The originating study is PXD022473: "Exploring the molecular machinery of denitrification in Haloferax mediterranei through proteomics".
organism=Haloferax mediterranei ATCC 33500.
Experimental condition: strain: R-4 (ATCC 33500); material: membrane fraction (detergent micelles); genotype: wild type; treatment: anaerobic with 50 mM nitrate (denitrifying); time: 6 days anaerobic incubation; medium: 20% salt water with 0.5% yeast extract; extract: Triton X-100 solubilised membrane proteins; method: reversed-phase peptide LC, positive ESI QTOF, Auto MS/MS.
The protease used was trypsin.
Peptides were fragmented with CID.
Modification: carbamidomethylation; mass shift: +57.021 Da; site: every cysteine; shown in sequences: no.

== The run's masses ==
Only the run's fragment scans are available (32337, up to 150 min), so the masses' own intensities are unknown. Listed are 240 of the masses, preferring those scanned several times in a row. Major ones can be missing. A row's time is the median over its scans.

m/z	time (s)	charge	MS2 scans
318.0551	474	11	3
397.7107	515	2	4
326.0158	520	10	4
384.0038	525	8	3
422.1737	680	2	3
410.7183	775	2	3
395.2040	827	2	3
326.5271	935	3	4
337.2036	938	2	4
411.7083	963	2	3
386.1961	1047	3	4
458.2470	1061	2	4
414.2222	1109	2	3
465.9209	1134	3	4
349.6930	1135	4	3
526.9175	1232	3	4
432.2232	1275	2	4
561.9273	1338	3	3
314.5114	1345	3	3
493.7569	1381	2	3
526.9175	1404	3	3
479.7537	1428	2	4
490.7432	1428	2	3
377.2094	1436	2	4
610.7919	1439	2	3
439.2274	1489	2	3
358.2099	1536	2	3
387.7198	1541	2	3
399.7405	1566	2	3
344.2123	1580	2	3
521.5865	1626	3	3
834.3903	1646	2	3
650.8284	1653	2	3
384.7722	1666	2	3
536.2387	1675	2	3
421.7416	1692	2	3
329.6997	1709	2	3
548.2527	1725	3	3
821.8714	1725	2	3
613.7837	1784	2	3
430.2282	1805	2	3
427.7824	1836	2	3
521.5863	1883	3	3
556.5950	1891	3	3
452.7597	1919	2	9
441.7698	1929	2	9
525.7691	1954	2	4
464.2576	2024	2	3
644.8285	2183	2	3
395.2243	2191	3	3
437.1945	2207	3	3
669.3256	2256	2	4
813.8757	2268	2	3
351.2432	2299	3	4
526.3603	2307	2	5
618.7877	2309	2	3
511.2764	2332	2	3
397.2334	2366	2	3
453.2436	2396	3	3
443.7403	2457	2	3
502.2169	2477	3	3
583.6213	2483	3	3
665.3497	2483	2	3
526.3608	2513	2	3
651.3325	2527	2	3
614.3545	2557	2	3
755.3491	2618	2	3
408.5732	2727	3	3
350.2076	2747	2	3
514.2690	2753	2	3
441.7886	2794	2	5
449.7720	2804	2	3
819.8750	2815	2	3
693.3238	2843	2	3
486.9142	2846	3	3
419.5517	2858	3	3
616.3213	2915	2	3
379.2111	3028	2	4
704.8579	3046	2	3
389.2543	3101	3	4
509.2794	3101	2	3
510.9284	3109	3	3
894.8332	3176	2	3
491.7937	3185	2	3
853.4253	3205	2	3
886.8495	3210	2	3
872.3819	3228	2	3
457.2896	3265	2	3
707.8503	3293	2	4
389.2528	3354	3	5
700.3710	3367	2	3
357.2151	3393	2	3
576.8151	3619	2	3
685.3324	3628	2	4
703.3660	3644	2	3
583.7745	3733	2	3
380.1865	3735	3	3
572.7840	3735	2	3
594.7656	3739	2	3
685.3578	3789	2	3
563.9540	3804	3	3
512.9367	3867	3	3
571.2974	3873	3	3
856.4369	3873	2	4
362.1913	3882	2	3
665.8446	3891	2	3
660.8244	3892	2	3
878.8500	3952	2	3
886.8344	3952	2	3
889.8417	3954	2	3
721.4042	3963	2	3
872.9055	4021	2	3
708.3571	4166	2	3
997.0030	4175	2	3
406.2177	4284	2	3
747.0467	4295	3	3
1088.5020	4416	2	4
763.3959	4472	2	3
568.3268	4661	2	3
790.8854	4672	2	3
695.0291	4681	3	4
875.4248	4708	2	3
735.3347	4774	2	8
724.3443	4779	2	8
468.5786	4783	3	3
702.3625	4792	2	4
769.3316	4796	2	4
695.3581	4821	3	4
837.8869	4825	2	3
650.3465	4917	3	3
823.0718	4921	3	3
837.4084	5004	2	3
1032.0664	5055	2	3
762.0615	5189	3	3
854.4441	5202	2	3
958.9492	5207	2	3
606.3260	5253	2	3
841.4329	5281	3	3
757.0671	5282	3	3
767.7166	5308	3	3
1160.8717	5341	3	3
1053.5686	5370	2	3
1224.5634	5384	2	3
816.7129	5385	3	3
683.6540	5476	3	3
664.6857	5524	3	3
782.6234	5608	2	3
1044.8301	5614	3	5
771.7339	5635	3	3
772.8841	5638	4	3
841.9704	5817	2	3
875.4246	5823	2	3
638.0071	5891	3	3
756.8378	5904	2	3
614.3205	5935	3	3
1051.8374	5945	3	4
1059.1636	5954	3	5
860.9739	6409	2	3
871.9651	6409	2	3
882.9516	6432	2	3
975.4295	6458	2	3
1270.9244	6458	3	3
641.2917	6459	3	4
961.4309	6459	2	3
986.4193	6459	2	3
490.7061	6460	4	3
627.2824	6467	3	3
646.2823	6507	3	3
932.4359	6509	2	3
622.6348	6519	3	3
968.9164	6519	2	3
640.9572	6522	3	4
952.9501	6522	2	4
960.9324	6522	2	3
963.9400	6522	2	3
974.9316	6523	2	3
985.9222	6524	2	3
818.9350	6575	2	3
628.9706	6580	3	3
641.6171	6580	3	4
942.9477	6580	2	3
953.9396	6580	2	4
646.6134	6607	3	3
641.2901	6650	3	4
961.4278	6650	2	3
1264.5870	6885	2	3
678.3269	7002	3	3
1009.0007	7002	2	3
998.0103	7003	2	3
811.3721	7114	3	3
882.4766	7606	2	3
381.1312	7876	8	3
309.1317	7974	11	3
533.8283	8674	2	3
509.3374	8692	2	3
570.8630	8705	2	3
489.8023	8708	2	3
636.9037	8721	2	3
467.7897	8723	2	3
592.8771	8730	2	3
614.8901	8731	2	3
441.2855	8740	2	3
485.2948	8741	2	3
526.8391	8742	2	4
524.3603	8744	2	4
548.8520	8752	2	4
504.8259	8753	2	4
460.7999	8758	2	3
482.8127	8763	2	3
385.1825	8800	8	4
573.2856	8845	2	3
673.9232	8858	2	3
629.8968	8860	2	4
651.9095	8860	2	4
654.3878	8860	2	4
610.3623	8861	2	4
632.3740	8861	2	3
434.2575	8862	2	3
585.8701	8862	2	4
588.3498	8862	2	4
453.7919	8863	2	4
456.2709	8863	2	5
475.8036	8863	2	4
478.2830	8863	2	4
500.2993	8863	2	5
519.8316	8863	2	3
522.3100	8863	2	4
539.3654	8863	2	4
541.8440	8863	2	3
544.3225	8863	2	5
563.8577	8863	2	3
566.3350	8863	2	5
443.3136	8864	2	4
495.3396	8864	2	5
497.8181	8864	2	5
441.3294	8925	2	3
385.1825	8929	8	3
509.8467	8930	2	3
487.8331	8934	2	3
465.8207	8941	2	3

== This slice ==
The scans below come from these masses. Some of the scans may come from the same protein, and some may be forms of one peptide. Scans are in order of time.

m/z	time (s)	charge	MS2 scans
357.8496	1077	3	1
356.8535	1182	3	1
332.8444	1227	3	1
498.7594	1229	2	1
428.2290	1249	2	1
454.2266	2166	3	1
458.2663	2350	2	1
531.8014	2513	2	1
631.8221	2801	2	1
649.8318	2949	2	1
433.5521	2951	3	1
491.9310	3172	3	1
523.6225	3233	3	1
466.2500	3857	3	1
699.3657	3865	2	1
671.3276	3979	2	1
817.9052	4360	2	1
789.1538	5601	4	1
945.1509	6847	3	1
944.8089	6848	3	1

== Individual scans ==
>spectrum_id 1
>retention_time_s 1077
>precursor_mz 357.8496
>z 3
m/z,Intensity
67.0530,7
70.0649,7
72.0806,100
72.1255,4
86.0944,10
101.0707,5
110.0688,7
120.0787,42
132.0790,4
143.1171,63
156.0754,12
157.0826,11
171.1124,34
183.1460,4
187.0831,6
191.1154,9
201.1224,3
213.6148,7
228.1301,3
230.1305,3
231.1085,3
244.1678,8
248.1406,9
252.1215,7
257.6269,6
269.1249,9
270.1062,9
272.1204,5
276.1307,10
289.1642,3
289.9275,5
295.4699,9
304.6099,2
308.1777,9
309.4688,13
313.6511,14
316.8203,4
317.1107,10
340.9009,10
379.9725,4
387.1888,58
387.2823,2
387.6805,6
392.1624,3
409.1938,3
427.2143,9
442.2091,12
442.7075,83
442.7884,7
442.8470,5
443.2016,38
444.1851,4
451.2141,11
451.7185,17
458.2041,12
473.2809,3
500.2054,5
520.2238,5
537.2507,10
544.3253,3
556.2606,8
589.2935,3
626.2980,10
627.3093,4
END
Fragment matches: 289.16 is y3 +GGR, 213.61 is y4++ +H, 626.30 is y6 +AE, 313.65 is y6++, 387.19 is y7++ +F, 451.21 is y8++ +Q, 171.11 is b2 +AV, 409.19 is y4-NH3, 537.25 is y5-H2O, 269.12 is y5-H2O++, 442.21 is y8-H2O++, 442.71 is y8-NH3++, 143.12 is a2, 72.08 is immonium V, 101.07 is immonium Q, 110.07 is immonium H, 120.08 is immonium F
Match: AVQFAEHGGR (0.98)

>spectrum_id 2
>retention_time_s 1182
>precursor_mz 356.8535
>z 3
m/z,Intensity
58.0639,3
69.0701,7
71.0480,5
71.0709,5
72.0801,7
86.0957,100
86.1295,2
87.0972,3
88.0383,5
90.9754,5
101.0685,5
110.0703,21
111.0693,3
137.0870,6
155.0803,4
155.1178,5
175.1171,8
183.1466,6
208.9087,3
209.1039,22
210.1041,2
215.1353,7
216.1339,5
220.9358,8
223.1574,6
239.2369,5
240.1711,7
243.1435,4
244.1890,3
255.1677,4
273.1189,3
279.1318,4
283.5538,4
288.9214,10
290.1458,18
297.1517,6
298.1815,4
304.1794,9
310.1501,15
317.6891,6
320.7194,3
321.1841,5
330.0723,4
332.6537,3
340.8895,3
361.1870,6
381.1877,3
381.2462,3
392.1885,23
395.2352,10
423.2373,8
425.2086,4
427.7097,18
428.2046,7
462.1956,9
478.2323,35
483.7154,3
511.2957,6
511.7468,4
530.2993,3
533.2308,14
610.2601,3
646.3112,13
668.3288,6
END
Fragment matches: 175.12 is y1 +R, 290.15 is y2 +D, 462.20 is y4 +GD, 533.23 is y5 +A, 646.31 is y6 +I, 392.19 is y7++ +H, 427.71 is y8++ +A, 478.23 is y9++ +T, 215.14 is b2 +IT, 423.24 is b4 +AH, 304.18 is b6++ +IA, 273.12 is y2-NH3, 209.10 is internal-AH, 310.15 is internal-TAH, 86.10 is immonium L/I, 88.04 is immonium D, 110.07 is immonium H
Match: ITAHIAGDDR (0.99)

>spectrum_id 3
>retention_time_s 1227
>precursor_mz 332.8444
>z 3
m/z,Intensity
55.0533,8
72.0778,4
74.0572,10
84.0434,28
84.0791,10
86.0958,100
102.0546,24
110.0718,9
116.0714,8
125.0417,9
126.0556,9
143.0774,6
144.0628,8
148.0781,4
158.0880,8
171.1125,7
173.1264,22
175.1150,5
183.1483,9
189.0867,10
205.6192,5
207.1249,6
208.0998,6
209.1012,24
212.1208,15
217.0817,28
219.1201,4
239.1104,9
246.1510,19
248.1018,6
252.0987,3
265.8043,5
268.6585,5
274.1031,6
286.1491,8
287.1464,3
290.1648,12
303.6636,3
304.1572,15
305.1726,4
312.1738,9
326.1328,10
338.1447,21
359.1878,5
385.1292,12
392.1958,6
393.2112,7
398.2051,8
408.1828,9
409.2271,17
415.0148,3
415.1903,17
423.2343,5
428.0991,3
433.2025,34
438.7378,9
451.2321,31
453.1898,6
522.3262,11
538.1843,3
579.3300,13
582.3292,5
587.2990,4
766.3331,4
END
Fragment matches: 304.16 is y2 +ER, 433.20 is y3 +E, 209.10 is b2 +AH, 338.14 is b3 +E, 451.23 is b4 +L, 286.15 is y2-H2O, 415.19 is y3-H2O, 208.10 is y3-H2O++, 423.23 is a4, 84.04 is immonium E-H2O, 86.10 is immonium L/I, 102.05 is immonium E, 110.07 is immonium H
Match: AHELIEER (0.90)

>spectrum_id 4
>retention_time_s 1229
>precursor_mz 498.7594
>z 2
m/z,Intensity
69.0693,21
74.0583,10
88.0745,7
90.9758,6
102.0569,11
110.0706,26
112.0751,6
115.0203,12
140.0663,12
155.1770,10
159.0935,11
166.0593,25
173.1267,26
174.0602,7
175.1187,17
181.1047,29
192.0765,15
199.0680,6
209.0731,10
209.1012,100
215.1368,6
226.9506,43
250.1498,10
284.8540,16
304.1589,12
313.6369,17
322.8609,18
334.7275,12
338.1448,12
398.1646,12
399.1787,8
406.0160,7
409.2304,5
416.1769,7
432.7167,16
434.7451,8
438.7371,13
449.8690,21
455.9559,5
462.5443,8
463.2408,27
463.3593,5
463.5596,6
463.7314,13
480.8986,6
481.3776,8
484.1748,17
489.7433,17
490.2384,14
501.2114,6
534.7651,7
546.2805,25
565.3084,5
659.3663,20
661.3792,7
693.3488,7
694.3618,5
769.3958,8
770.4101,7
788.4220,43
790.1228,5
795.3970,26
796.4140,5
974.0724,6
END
The same neutral mass as scan 3, in a different charge state and at about the same time. The peaks in common include that scan's b2, b3 and y2.
Fragment matches: 175.12 is y1 +R, 304.16 is y2 +E, 546.28 is y4 +IE, 659.37 is y5 +L, 788.42 is y6 +E, 463.24 is y7++ +H, 209.10 is b2 +AH, 338.14 is b3 +E, 693.35 is b6 +LIE, 416.18 is y3-NH3, 770.41 is y6-H2O, 181.10 is a2, 489.74 is p-H2O++, 490.24 is p-NH3++, 110.07 is immonium H
Match: AHELIEER (0.99)

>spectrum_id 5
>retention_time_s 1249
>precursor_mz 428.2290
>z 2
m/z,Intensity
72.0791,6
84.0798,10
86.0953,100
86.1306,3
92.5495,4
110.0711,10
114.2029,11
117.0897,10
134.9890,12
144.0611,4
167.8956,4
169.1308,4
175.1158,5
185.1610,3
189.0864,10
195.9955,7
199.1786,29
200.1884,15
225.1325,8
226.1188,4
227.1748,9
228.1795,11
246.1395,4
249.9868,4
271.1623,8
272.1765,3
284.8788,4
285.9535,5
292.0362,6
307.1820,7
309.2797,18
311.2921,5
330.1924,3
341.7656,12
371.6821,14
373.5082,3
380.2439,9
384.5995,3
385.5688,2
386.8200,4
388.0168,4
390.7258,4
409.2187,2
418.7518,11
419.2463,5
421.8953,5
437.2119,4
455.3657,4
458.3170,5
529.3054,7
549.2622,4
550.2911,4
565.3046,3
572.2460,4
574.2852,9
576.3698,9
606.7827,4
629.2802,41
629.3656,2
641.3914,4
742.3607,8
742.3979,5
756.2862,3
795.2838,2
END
Fragment matches: 175.12 is y1 +R, 572.25 is y4 +EHM, 629.28 is y5 +G, 742.36 is y6 +I, 371.68 is y6++, 227.17 is b2 +LI, 550.29 is b5 +GEH, 199.18 is a2, 437.21 is internal-IGEH, 86.10 is immonium L/I, 110.07 is immonium H
Match: LIGEHMR (0.90)

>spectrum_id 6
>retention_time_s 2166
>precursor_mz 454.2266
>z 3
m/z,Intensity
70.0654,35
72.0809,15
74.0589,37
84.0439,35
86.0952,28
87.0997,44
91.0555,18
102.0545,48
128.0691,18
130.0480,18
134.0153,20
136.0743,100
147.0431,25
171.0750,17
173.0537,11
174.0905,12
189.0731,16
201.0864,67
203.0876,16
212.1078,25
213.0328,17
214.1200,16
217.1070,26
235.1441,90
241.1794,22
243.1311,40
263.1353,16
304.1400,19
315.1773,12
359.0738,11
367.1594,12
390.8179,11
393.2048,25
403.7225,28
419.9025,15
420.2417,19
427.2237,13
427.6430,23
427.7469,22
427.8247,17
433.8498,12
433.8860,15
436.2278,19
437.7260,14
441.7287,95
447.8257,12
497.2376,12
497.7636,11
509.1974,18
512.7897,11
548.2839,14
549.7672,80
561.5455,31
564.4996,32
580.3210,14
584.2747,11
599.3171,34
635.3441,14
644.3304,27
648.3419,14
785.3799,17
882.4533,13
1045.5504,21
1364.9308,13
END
Fragment matches: 74.06 is y1++ +K, 648.34 is y6, 393.20 is y7++ +H, 882.45 is y8 +P, 441.73 is y8++, 549.77 is y10++ +SE, 263.14 is b2 +YV, 497.24 is y9-H2O++, 235.14 is a2, 548.28 is internal-PHAEI, 70.07 is immonium P, 72.08 is immonium V, 84.04 is immonium E-H2O, 86.10 is immonium L/I, 102.05 is immonium E, 136.07 is immonium Y
Match: YVSEPHAEIGMK (0.90)

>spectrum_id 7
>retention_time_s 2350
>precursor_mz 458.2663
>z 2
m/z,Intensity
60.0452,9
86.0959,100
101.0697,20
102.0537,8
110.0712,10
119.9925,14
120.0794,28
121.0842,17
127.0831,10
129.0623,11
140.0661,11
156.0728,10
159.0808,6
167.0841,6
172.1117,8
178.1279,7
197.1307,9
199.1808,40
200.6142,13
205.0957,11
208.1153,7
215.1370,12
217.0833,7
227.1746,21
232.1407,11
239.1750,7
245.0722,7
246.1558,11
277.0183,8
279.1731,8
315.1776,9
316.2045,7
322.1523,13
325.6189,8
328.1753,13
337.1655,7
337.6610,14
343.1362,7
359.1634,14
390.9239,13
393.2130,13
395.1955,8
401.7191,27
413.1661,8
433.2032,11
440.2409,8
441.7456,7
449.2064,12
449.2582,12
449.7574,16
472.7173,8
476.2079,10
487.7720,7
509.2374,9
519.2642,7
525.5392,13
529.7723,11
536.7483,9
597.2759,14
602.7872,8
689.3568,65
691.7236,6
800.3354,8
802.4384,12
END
Fragment matches: 246.16 is y2 +AR, 689.36 is y6, 802.44 is y7 +L, 401.72 is y7++, 227.17 is b2 +LL, 393.21 is y7-NH3++, 199.18 is a2, 449.26 is p-H2O++, 449.76 is p-NH3++, 60.05 is immonium S, 86.10 is immonium L/I, 101.07 is immonium Q
Match: LLSQLDAR (0.80)

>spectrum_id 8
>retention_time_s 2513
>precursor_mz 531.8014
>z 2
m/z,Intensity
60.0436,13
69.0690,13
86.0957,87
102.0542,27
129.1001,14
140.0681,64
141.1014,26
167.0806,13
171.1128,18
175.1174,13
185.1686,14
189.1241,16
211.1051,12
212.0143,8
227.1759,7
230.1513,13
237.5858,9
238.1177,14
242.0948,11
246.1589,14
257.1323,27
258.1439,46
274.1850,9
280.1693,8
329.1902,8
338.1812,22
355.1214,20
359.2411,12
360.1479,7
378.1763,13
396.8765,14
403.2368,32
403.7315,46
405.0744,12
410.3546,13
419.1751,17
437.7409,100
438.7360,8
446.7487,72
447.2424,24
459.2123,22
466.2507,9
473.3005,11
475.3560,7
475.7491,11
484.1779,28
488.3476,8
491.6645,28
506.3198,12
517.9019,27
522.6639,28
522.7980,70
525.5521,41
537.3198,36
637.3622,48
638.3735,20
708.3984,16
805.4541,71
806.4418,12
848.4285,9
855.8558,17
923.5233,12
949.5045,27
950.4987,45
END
Fragment matches: 175.12 is y1 +R, 338.18 is y2 +Y, 637.36 is y5 +TVV, 708.40 is y6 +A, 805.45 is y7 +P, 403.24 is y7++, 446.75 is y8++ +S, 949.50 is y9 +G, 171.11 is b2 +IG, 258.14 is b3 +S, 437.74 is y8-H2O++, 466.25 is y9-H2O++, 230.15 is a3, 522.80 is p-H2O++, 60.04 is immonium S, 86.10 is immonium L/I
Match: IGSPATVVYR (0.99)

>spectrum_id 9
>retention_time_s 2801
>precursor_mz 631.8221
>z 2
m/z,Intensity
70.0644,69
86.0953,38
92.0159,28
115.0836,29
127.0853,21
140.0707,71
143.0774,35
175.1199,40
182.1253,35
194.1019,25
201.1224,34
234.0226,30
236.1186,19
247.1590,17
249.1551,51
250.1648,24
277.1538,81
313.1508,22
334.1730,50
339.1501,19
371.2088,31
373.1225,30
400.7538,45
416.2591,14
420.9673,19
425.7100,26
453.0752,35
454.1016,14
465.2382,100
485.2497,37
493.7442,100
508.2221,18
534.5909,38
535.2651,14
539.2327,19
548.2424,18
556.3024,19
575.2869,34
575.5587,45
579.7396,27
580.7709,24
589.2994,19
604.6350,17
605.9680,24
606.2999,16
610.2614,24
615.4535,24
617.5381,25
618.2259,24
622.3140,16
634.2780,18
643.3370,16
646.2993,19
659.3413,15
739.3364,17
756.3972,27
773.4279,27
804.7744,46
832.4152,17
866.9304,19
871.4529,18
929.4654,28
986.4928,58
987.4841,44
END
Fragment matches: 175.12 is y1 +R, 832.42 is y8, 929.47 is y9 +P, 465.24 is y9++, 986.49 is y10 +G, 493.74 is y10++, 575.29 is y11++ +Y, 277.15 is b2 +LY, 334.17 is b3 +G, 643.34 is y6-NH3, 249.16 is a2, 70.06 is immonium P, 86.10 is immonium L/I
Match: LYGPGDATEIAR (0.90)

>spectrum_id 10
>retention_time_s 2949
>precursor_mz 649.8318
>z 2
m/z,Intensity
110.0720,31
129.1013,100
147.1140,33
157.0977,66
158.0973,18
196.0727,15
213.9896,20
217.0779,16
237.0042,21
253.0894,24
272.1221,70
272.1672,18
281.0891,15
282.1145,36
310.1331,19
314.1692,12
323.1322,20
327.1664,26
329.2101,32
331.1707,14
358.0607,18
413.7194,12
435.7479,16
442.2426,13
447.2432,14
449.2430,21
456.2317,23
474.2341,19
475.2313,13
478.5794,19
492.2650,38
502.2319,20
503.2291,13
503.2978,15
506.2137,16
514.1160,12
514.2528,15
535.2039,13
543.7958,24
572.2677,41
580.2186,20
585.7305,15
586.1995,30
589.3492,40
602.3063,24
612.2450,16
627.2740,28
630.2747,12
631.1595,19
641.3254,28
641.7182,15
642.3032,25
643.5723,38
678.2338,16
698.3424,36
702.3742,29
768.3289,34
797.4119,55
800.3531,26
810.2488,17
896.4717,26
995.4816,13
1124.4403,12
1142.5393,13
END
Fragment matches: 147.11 is y1 +K, 698.34 is y6, 797.41 is y7 +V, 896.47 is y8 +V, 514.25 is y9++ +M, 1142.54 is y10 +D, 157.10 is b2 +GV, 272.12 is b3 +D, 502.23 is b5 +MV, 129.10 is a2, 474.23 is a5, 314.17 is internal-VVD, 110.07 is immonium H
Match: GVDMVVDHIGEK (0.90)

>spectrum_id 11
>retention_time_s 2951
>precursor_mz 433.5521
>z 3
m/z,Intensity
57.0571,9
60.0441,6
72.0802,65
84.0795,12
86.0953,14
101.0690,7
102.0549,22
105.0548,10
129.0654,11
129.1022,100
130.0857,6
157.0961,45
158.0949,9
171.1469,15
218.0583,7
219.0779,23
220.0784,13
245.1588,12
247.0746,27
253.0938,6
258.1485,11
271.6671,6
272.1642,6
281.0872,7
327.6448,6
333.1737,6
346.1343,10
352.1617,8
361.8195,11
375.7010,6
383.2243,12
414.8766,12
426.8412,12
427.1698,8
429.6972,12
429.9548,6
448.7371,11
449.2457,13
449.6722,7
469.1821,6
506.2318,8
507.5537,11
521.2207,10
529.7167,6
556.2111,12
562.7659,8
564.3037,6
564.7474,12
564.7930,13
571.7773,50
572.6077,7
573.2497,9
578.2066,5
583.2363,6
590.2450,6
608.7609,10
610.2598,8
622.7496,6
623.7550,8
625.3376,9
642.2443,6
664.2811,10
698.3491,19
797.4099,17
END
Same neutral mass as scan 10, at another charge and at about the same time. The peaks in common include that scan's b2, y6 and y7.
Fragment matches: 333.17 is y3 +GEK, 698.35 is y6 +DHI, 797.41 is y7 +V, 448.74 is y8++ +V, 571.78 is y10++ +DM, 157.10 is b2 +GV, 130.09 is y1-NH3, 258.15 is y2-H2O, 562.77 is y10-H2O++, 129.10 is a2, 219.08 is internal-DM-CO, 247.07 is internal-DM, 253.09 is internal-DH, 352.16 is internal-VDH, 72.08 is immonium V, 84.08 is immonium K-NH3, 86.10 is immonium L/I, 102.05 is immonium E
Match: GVDMVVDHIGEK (0.90)

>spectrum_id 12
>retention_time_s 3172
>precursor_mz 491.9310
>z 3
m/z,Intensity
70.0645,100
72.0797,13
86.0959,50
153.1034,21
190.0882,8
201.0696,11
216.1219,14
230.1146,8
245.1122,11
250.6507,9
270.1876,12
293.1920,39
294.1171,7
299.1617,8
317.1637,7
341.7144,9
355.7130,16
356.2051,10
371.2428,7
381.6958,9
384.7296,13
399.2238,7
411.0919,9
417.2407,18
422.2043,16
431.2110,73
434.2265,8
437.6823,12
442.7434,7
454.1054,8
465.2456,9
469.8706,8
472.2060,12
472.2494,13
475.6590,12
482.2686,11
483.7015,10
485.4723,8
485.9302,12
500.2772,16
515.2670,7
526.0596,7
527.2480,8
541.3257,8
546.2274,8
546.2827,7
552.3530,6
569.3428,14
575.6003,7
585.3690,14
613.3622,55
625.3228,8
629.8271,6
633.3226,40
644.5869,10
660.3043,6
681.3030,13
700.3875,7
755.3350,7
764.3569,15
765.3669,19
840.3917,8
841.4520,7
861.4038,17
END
Fragment matches: 417.24 is y3 +IER, 546.28 is y4 +E, 633.32 is y5 +S, 317.16 is y5++, 764.36 is y6 +M, 861.40 is y7 +P, 431.21 is y7++, 270.19 is b2 +IR, 399.22 is b3 +E, 500.28 is b4 +T, 613.36 is b5 +L, 355.71 is b6++ +P, 841.45 is b7 +M, 422.20 is y7-H2O++, 482.27 is b4-H2O, 371.24 is a3, 585.37 is a5, 485.93 is p-H2O+++, 70.06 is immonium P, 86.10 is immonium L/I
Match: IRETLPMSEIER (0.99)

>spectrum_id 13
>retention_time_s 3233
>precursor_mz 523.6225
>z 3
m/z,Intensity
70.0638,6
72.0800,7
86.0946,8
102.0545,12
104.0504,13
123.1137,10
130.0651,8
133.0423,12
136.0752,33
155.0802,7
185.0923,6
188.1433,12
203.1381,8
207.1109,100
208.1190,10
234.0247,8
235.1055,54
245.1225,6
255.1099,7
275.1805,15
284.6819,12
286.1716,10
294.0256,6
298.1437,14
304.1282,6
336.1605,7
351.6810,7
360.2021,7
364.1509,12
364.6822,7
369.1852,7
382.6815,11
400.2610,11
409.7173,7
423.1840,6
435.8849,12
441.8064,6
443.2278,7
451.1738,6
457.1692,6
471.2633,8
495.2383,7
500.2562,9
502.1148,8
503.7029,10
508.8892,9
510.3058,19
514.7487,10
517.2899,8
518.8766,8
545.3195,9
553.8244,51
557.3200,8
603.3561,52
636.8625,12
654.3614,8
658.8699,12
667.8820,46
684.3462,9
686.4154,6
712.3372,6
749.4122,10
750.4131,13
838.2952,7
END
Fragment matches: 443.23 is y4, 510.31 is y9++, 553.82 is y10++ +S, 603.36 is y11++ +V, 667.88 is y12++ +E, 749.41 is y13++ +Y, 235.11 is b2 +AY, 364.15 is b3 +E, 369.19 is y3-NH3, 545.32 is y10-NH3++, 658.87 is y12-H2O++, 207.11 is a2, 336.16 is a3, 155.08 is internal-GP, 185.09 is internal-SP, 70.06 is immonium P, 72.08 is immonium V, 86.09 is immonium L/I, 102.05 is immonium E, 136.08 is immonium Y
Match: AYEVSPLRPLGPNR (0.90)

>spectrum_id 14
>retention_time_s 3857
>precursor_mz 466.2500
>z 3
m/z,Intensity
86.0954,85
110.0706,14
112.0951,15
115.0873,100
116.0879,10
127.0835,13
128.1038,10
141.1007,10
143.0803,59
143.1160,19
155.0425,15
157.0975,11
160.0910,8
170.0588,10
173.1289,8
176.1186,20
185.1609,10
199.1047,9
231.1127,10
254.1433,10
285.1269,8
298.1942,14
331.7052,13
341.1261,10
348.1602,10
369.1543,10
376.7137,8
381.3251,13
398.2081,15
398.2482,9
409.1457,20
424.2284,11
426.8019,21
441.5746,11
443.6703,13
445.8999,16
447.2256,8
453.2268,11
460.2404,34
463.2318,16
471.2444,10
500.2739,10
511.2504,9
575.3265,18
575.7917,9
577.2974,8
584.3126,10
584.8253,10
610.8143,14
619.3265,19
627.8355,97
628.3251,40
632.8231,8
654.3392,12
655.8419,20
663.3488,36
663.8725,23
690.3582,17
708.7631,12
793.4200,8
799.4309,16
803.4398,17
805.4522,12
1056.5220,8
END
Fragment matches: 575.33 is y4, 690.36 is y5 +D, 803.44 is y6 +L, 584.31 is y9++ +LNH, 627.84 is y10++ +S, 663.35 is y11++ +A, 143.08 is b2 +AA, 619.33 is y10-NH3++, 654.34 is y11-H2O++, 115.09 is a2, 460.24 is p-H2O+++, 86.10 is immonium L/I, 110.07 is immonium H
Match: AASLNHLDIWTR (0.99)

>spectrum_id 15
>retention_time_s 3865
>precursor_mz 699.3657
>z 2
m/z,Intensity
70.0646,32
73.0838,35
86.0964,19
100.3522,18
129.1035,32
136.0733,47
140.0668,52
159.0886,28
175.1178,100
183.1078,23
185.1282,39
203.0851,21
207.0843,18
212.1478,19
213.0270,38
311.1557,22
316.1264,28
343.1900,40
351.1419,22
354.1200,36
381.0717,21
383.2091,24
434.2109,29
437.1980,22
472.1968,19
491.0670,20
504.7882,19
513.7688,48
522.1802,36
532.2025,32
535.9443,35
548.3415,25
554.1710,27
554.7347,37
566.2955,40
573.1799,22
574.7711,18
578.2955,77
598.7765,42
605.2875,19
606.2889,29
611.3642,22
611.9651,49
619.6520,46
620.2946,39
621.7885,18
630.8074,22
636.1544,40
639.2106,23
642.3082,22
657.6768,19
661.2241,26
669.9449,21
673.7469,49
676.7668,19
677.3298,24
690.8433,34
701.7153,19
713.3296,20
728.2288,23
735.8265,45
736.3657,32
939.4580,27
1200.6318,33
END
Fragment matches: none made
Match: unidentified

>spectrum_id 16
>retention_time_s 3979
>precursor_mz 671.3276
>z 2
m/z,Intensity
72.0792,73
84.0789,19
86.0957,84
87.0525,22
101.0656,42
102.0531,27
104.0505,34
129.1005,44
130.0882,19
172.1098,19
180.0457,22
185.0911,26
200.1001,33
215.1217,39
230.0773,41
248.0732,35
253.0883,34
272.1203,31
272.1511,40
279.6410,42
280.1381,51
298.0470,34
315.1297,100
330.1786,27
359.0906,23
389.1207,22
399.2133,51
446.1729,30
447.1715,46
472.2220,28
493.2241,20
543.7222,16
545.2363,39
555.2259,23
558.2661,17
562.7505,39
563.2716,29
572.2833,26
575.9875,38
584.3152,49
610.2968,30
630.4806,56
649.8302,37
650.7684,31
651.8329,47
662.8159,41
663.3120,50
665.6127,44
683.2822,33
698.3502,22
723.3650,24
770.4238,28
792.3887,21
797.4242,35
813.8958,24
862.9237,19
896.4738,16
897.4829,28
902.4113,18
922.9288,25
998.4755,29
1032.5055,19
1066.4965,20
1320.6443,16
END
Compared with scan 10, this peptide measures about 42.99 Da heavier. The peaks in common include scan 10's y6, y7 and y8. Moved by the same mass: that scan's b5 to 545.24.
Fragment matches: 698.35 is y6, 797.42 is y7 +V, 399.21 is y7++, 896.47 is y8 +V, 200.10 is b2 +(+43.01)-GV, 315.13 is b3 +D, 446.17 is b4 +M, 545.24 is b5 +V, 1066.50 is b10, 129.10 is y1-H2O, 130.09 is y1-NH3, 563.27 is y10-NH3++, 172.11 is a2, 662.82 is p-NH3++, 72.08 is immonium V, 86.10 is immonium L/I, 104.05 is immonium M, 663.31 is p-NH3++ 13C
Match: (+43.01)-GVDMVVDHIGEK (0.80)

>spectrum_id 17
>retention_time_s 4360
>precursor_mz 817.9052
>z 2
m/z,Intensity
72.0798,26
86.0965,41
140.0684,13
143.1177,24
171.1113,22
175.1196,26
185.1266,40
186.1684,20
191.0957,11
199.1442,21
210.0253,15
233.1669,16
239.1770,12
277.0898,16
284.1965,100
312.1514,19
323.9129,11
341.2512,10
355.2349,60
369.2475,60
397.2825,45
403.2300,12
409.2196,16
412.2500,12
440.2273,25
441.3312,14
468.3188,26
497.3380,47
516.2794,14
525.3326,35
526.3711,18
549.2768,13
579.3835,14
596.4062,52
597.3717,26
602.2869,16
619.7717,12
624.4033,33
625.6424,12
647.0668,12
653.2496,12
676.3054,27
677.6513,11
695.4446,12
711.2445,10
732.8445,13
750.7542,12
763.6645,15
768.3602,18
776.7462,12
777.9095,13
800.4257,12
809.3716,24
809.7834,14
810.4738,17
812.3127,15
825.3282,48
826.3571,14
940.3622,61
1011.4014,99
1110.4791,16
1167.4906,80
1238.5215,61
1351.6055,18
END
Fragment matches: 175.12 is y1 +R, 409.22 is y3 +FS, 825.33 is y7, 940.36 is y8 +D, 1011.40 is y9 +A, 1110.48 is y10 +V, 1167.49 is y11 +G, 1238.52 is y12 +A, 619.77 is y12++, 1351.61 is y13 +L, 676.31 is y13++, 732.84 is y14++ +L, 768.36 is y15++ +A, 171.11 is b2 +VA, 284.20 is b3 +L, 397.28 is b4 +L, 468.32 is b5 +A, 525.33 is b6 +G, 624.40 is b7 +V, 695.44 is b8 +A, 810.47 is b9 +D, 143.12 is a2, 185.13 is internal-AL, 355.23 is internal-LLAG, 369.25 is internal-ALLA, 72.08 is immonium V, 86.10 is immonium L/I
Match: VALLAGVADGDDEFSR (0.99)

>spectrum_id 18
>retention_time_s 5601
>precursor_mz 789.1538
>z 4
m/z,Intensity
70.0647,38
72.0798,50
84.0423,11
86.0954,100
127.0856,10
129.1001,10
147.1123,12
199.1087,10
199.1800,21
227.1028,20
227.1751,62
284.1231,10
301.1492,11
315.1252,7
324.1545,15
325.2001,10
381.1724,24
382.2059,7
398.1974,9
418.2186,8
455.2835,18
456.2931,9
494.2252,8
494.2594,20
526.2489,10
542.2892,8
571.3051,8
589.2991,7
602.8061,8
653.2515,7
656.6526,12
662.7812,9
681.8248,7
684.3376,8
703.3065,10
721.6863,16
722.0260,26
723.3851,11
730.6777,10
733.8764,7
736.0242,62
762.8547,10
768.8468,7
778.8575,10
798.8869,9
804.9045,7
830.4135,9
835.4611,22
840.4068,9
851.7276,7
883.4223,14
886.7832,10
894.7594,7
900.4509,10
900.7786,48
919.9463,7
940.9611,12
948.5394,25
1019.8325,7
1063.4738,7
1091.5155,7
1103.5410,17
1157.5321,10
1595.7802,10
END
Fragment matches: none made
Match: no confident match

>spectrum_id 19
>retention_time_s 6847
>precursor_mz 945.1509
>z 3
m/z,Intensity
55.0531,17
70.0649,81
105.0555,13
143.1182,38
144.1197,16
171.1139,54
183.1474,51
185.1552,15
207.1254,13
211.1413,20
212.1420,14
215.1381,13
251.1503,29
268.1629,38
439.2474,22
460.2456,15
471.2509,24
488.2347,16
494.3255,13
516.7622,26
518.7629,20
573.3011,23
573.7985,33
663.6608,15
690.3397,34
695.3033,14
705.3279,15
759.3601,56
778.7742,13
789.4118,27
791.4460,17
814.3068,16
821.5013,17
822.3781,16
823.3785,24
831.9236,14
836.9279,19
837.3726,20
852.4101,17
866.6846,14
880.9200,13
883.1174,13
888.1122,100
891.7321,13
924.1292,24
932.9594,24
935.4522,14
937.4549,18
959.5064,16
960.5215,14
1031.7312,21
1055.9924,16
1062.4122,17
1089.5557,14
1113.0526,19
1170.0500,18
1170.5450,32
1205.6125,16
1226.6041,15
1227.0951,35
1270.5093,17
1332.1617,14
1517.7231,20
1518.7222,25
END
Fragment matches: 460.25 is y4, 690.34 is y6 +TE, 789.41 is y7 +V, 959.51 is y9 +GI, 1517.72 is y15, 759.36 is y15++, 932.96 is y18++ +PHI, 1055.99 is y20++ +DM, 1170.05 is y22++ +DL, 1226.60 is y23++ +L, 888.11 is y25+++ +PI, 171.11 is b2 +GL, 268.16 is b3 +P, 494.33 is b5 +IL, 937.45 is b18++, 471.25 is y9-H2O++, 143.12 is a2, 70.06 is immonium P, 1170.55 is y22++ 13C, 1227.10 is y23++ 13C, 1518.72 is y15 13C
Match: GLPILDLDMPHIPGSDMAGIVTEVGER isolated at M+1 (0.90)

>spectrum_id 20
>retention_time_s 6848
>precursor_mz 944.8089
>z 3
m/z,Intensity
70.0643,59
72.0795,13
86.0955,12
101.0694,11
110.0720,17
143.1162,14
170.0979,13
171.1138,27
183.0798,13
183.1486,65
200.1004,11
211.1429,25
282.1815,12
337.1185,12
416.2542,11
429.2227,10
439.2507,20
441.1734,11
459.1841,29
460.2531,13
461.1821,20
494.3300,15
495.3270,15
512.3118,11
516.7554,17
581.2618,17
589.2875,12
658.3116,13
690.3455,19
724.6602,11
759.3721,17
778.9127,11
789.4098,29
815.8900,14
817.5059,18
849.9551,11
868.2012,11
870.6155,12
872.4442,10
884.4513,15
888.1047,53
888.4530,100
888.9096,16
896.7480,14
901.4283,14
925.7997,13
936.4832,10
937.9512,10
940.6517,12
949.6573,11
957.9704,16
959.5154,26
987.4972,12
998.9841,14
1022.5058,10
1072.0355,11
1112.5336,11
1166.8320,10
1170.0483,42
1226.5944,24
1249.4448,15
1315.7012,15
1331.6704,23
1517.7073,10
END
Fragment matches: 460.25 is y4, 589.29 is y5 +E, 690.35 is y6 +T, 789.41 is y7 +V, 959.52 is y9 +GI, 1517.71 is y15, 759.37 is y15++, 884.45 is y17++ +HI, 1112.53 is y21++, 1170.05 is y22++ +D, 1226.59 is y23++ +L, 1331.67 is y25++ +PI, 925.80 is y26+++ +L, 171.11 is b2 +GL, 494.33 is b5 +PIL, 1315.70 is b12, 778.91 is b15++ +PGS, 1022.51 is b20++, 1072.04 is b21++ +V, 143.12 is a2, 70.06 is immonium P, 72.08 is immonium V, 86.10 is immonium L/I, 110.07 is immonium H
Match: GLPILDLDMPHIPGSDMAGIVTEVGER (0.90)

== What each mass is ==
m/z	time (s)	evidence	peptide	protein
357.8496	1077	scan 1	AVQFAEHGGR	yfmJ1
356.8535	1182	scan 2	ITAHIAGDDR	Magnesium chelatase (I3R421)
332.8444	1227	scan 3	AHELIEER	yfmJ1
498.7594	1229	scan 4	AHELIEER	yfmJ1
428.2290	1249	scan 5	LIGEHMR	yfmJ1
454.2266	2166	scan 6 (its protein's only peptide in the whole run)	YVSEPHAEIGMK	hcpA (rests on one peptide)
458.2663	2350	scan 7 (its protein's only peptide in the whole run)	LLSQLDAR (uncertain)	htpX3, if the peptide is right (rests on one peptide)
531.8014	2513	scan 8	IGSPATVVYR	Magnesium chelatase (I3R421)
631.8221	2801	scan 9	LYGPGDATEIAR	Magnesium chelatase (I3R421)
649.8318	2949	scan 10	GVDMVVDHIGEK	yfmJ1
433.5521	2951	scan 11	GVDMVVDHIGEK	yfmJ1
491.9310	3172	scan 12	IRETLPMSEIER	yfmJ1
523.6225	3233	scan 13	AYEVSPLRPLGPNR	Magnesium chelatase (I3R421)
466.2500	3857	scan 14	AASLNHLDIWTR	yfmJ1
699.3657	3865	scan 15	unknown	-
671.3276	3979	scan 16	(+43.01)-GVDMVVDHIGEK (uncertain)	yfmJ1, if the peptide is right
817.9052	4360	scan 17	VALLAGVADGDDEFSR	yfmJ1
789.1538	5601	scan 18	unknown	-
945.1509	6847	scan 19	GLPILDLDMPHIPGSDMAGIVTEVGER isolated at M+1	yfmJ1
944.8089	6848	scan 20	GLPILDLDMPHIPGSDMAGIVTEVGER	yfmJ1

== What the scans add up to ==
- Scans 1, 3, 4, 5, 10, 11, 12, 14, 17, 19 and 20: 8 peptides of Alcohol dehydrogenase (yfmJ1, I3R7Y3). These scans cover residues 3-12, 36-47, 49-75, 85-100, 112-118, 235-246 and 313-332 of its 346 residues. Scan 16 may belong here too.
- Scans 2, 8, 9 and 13: 4 peptides of Magnesium chelatase (HFX_1268, I3R421). These scans cover residues 261-270, 431-444, 661-670 and 738-749 of its 800 residues.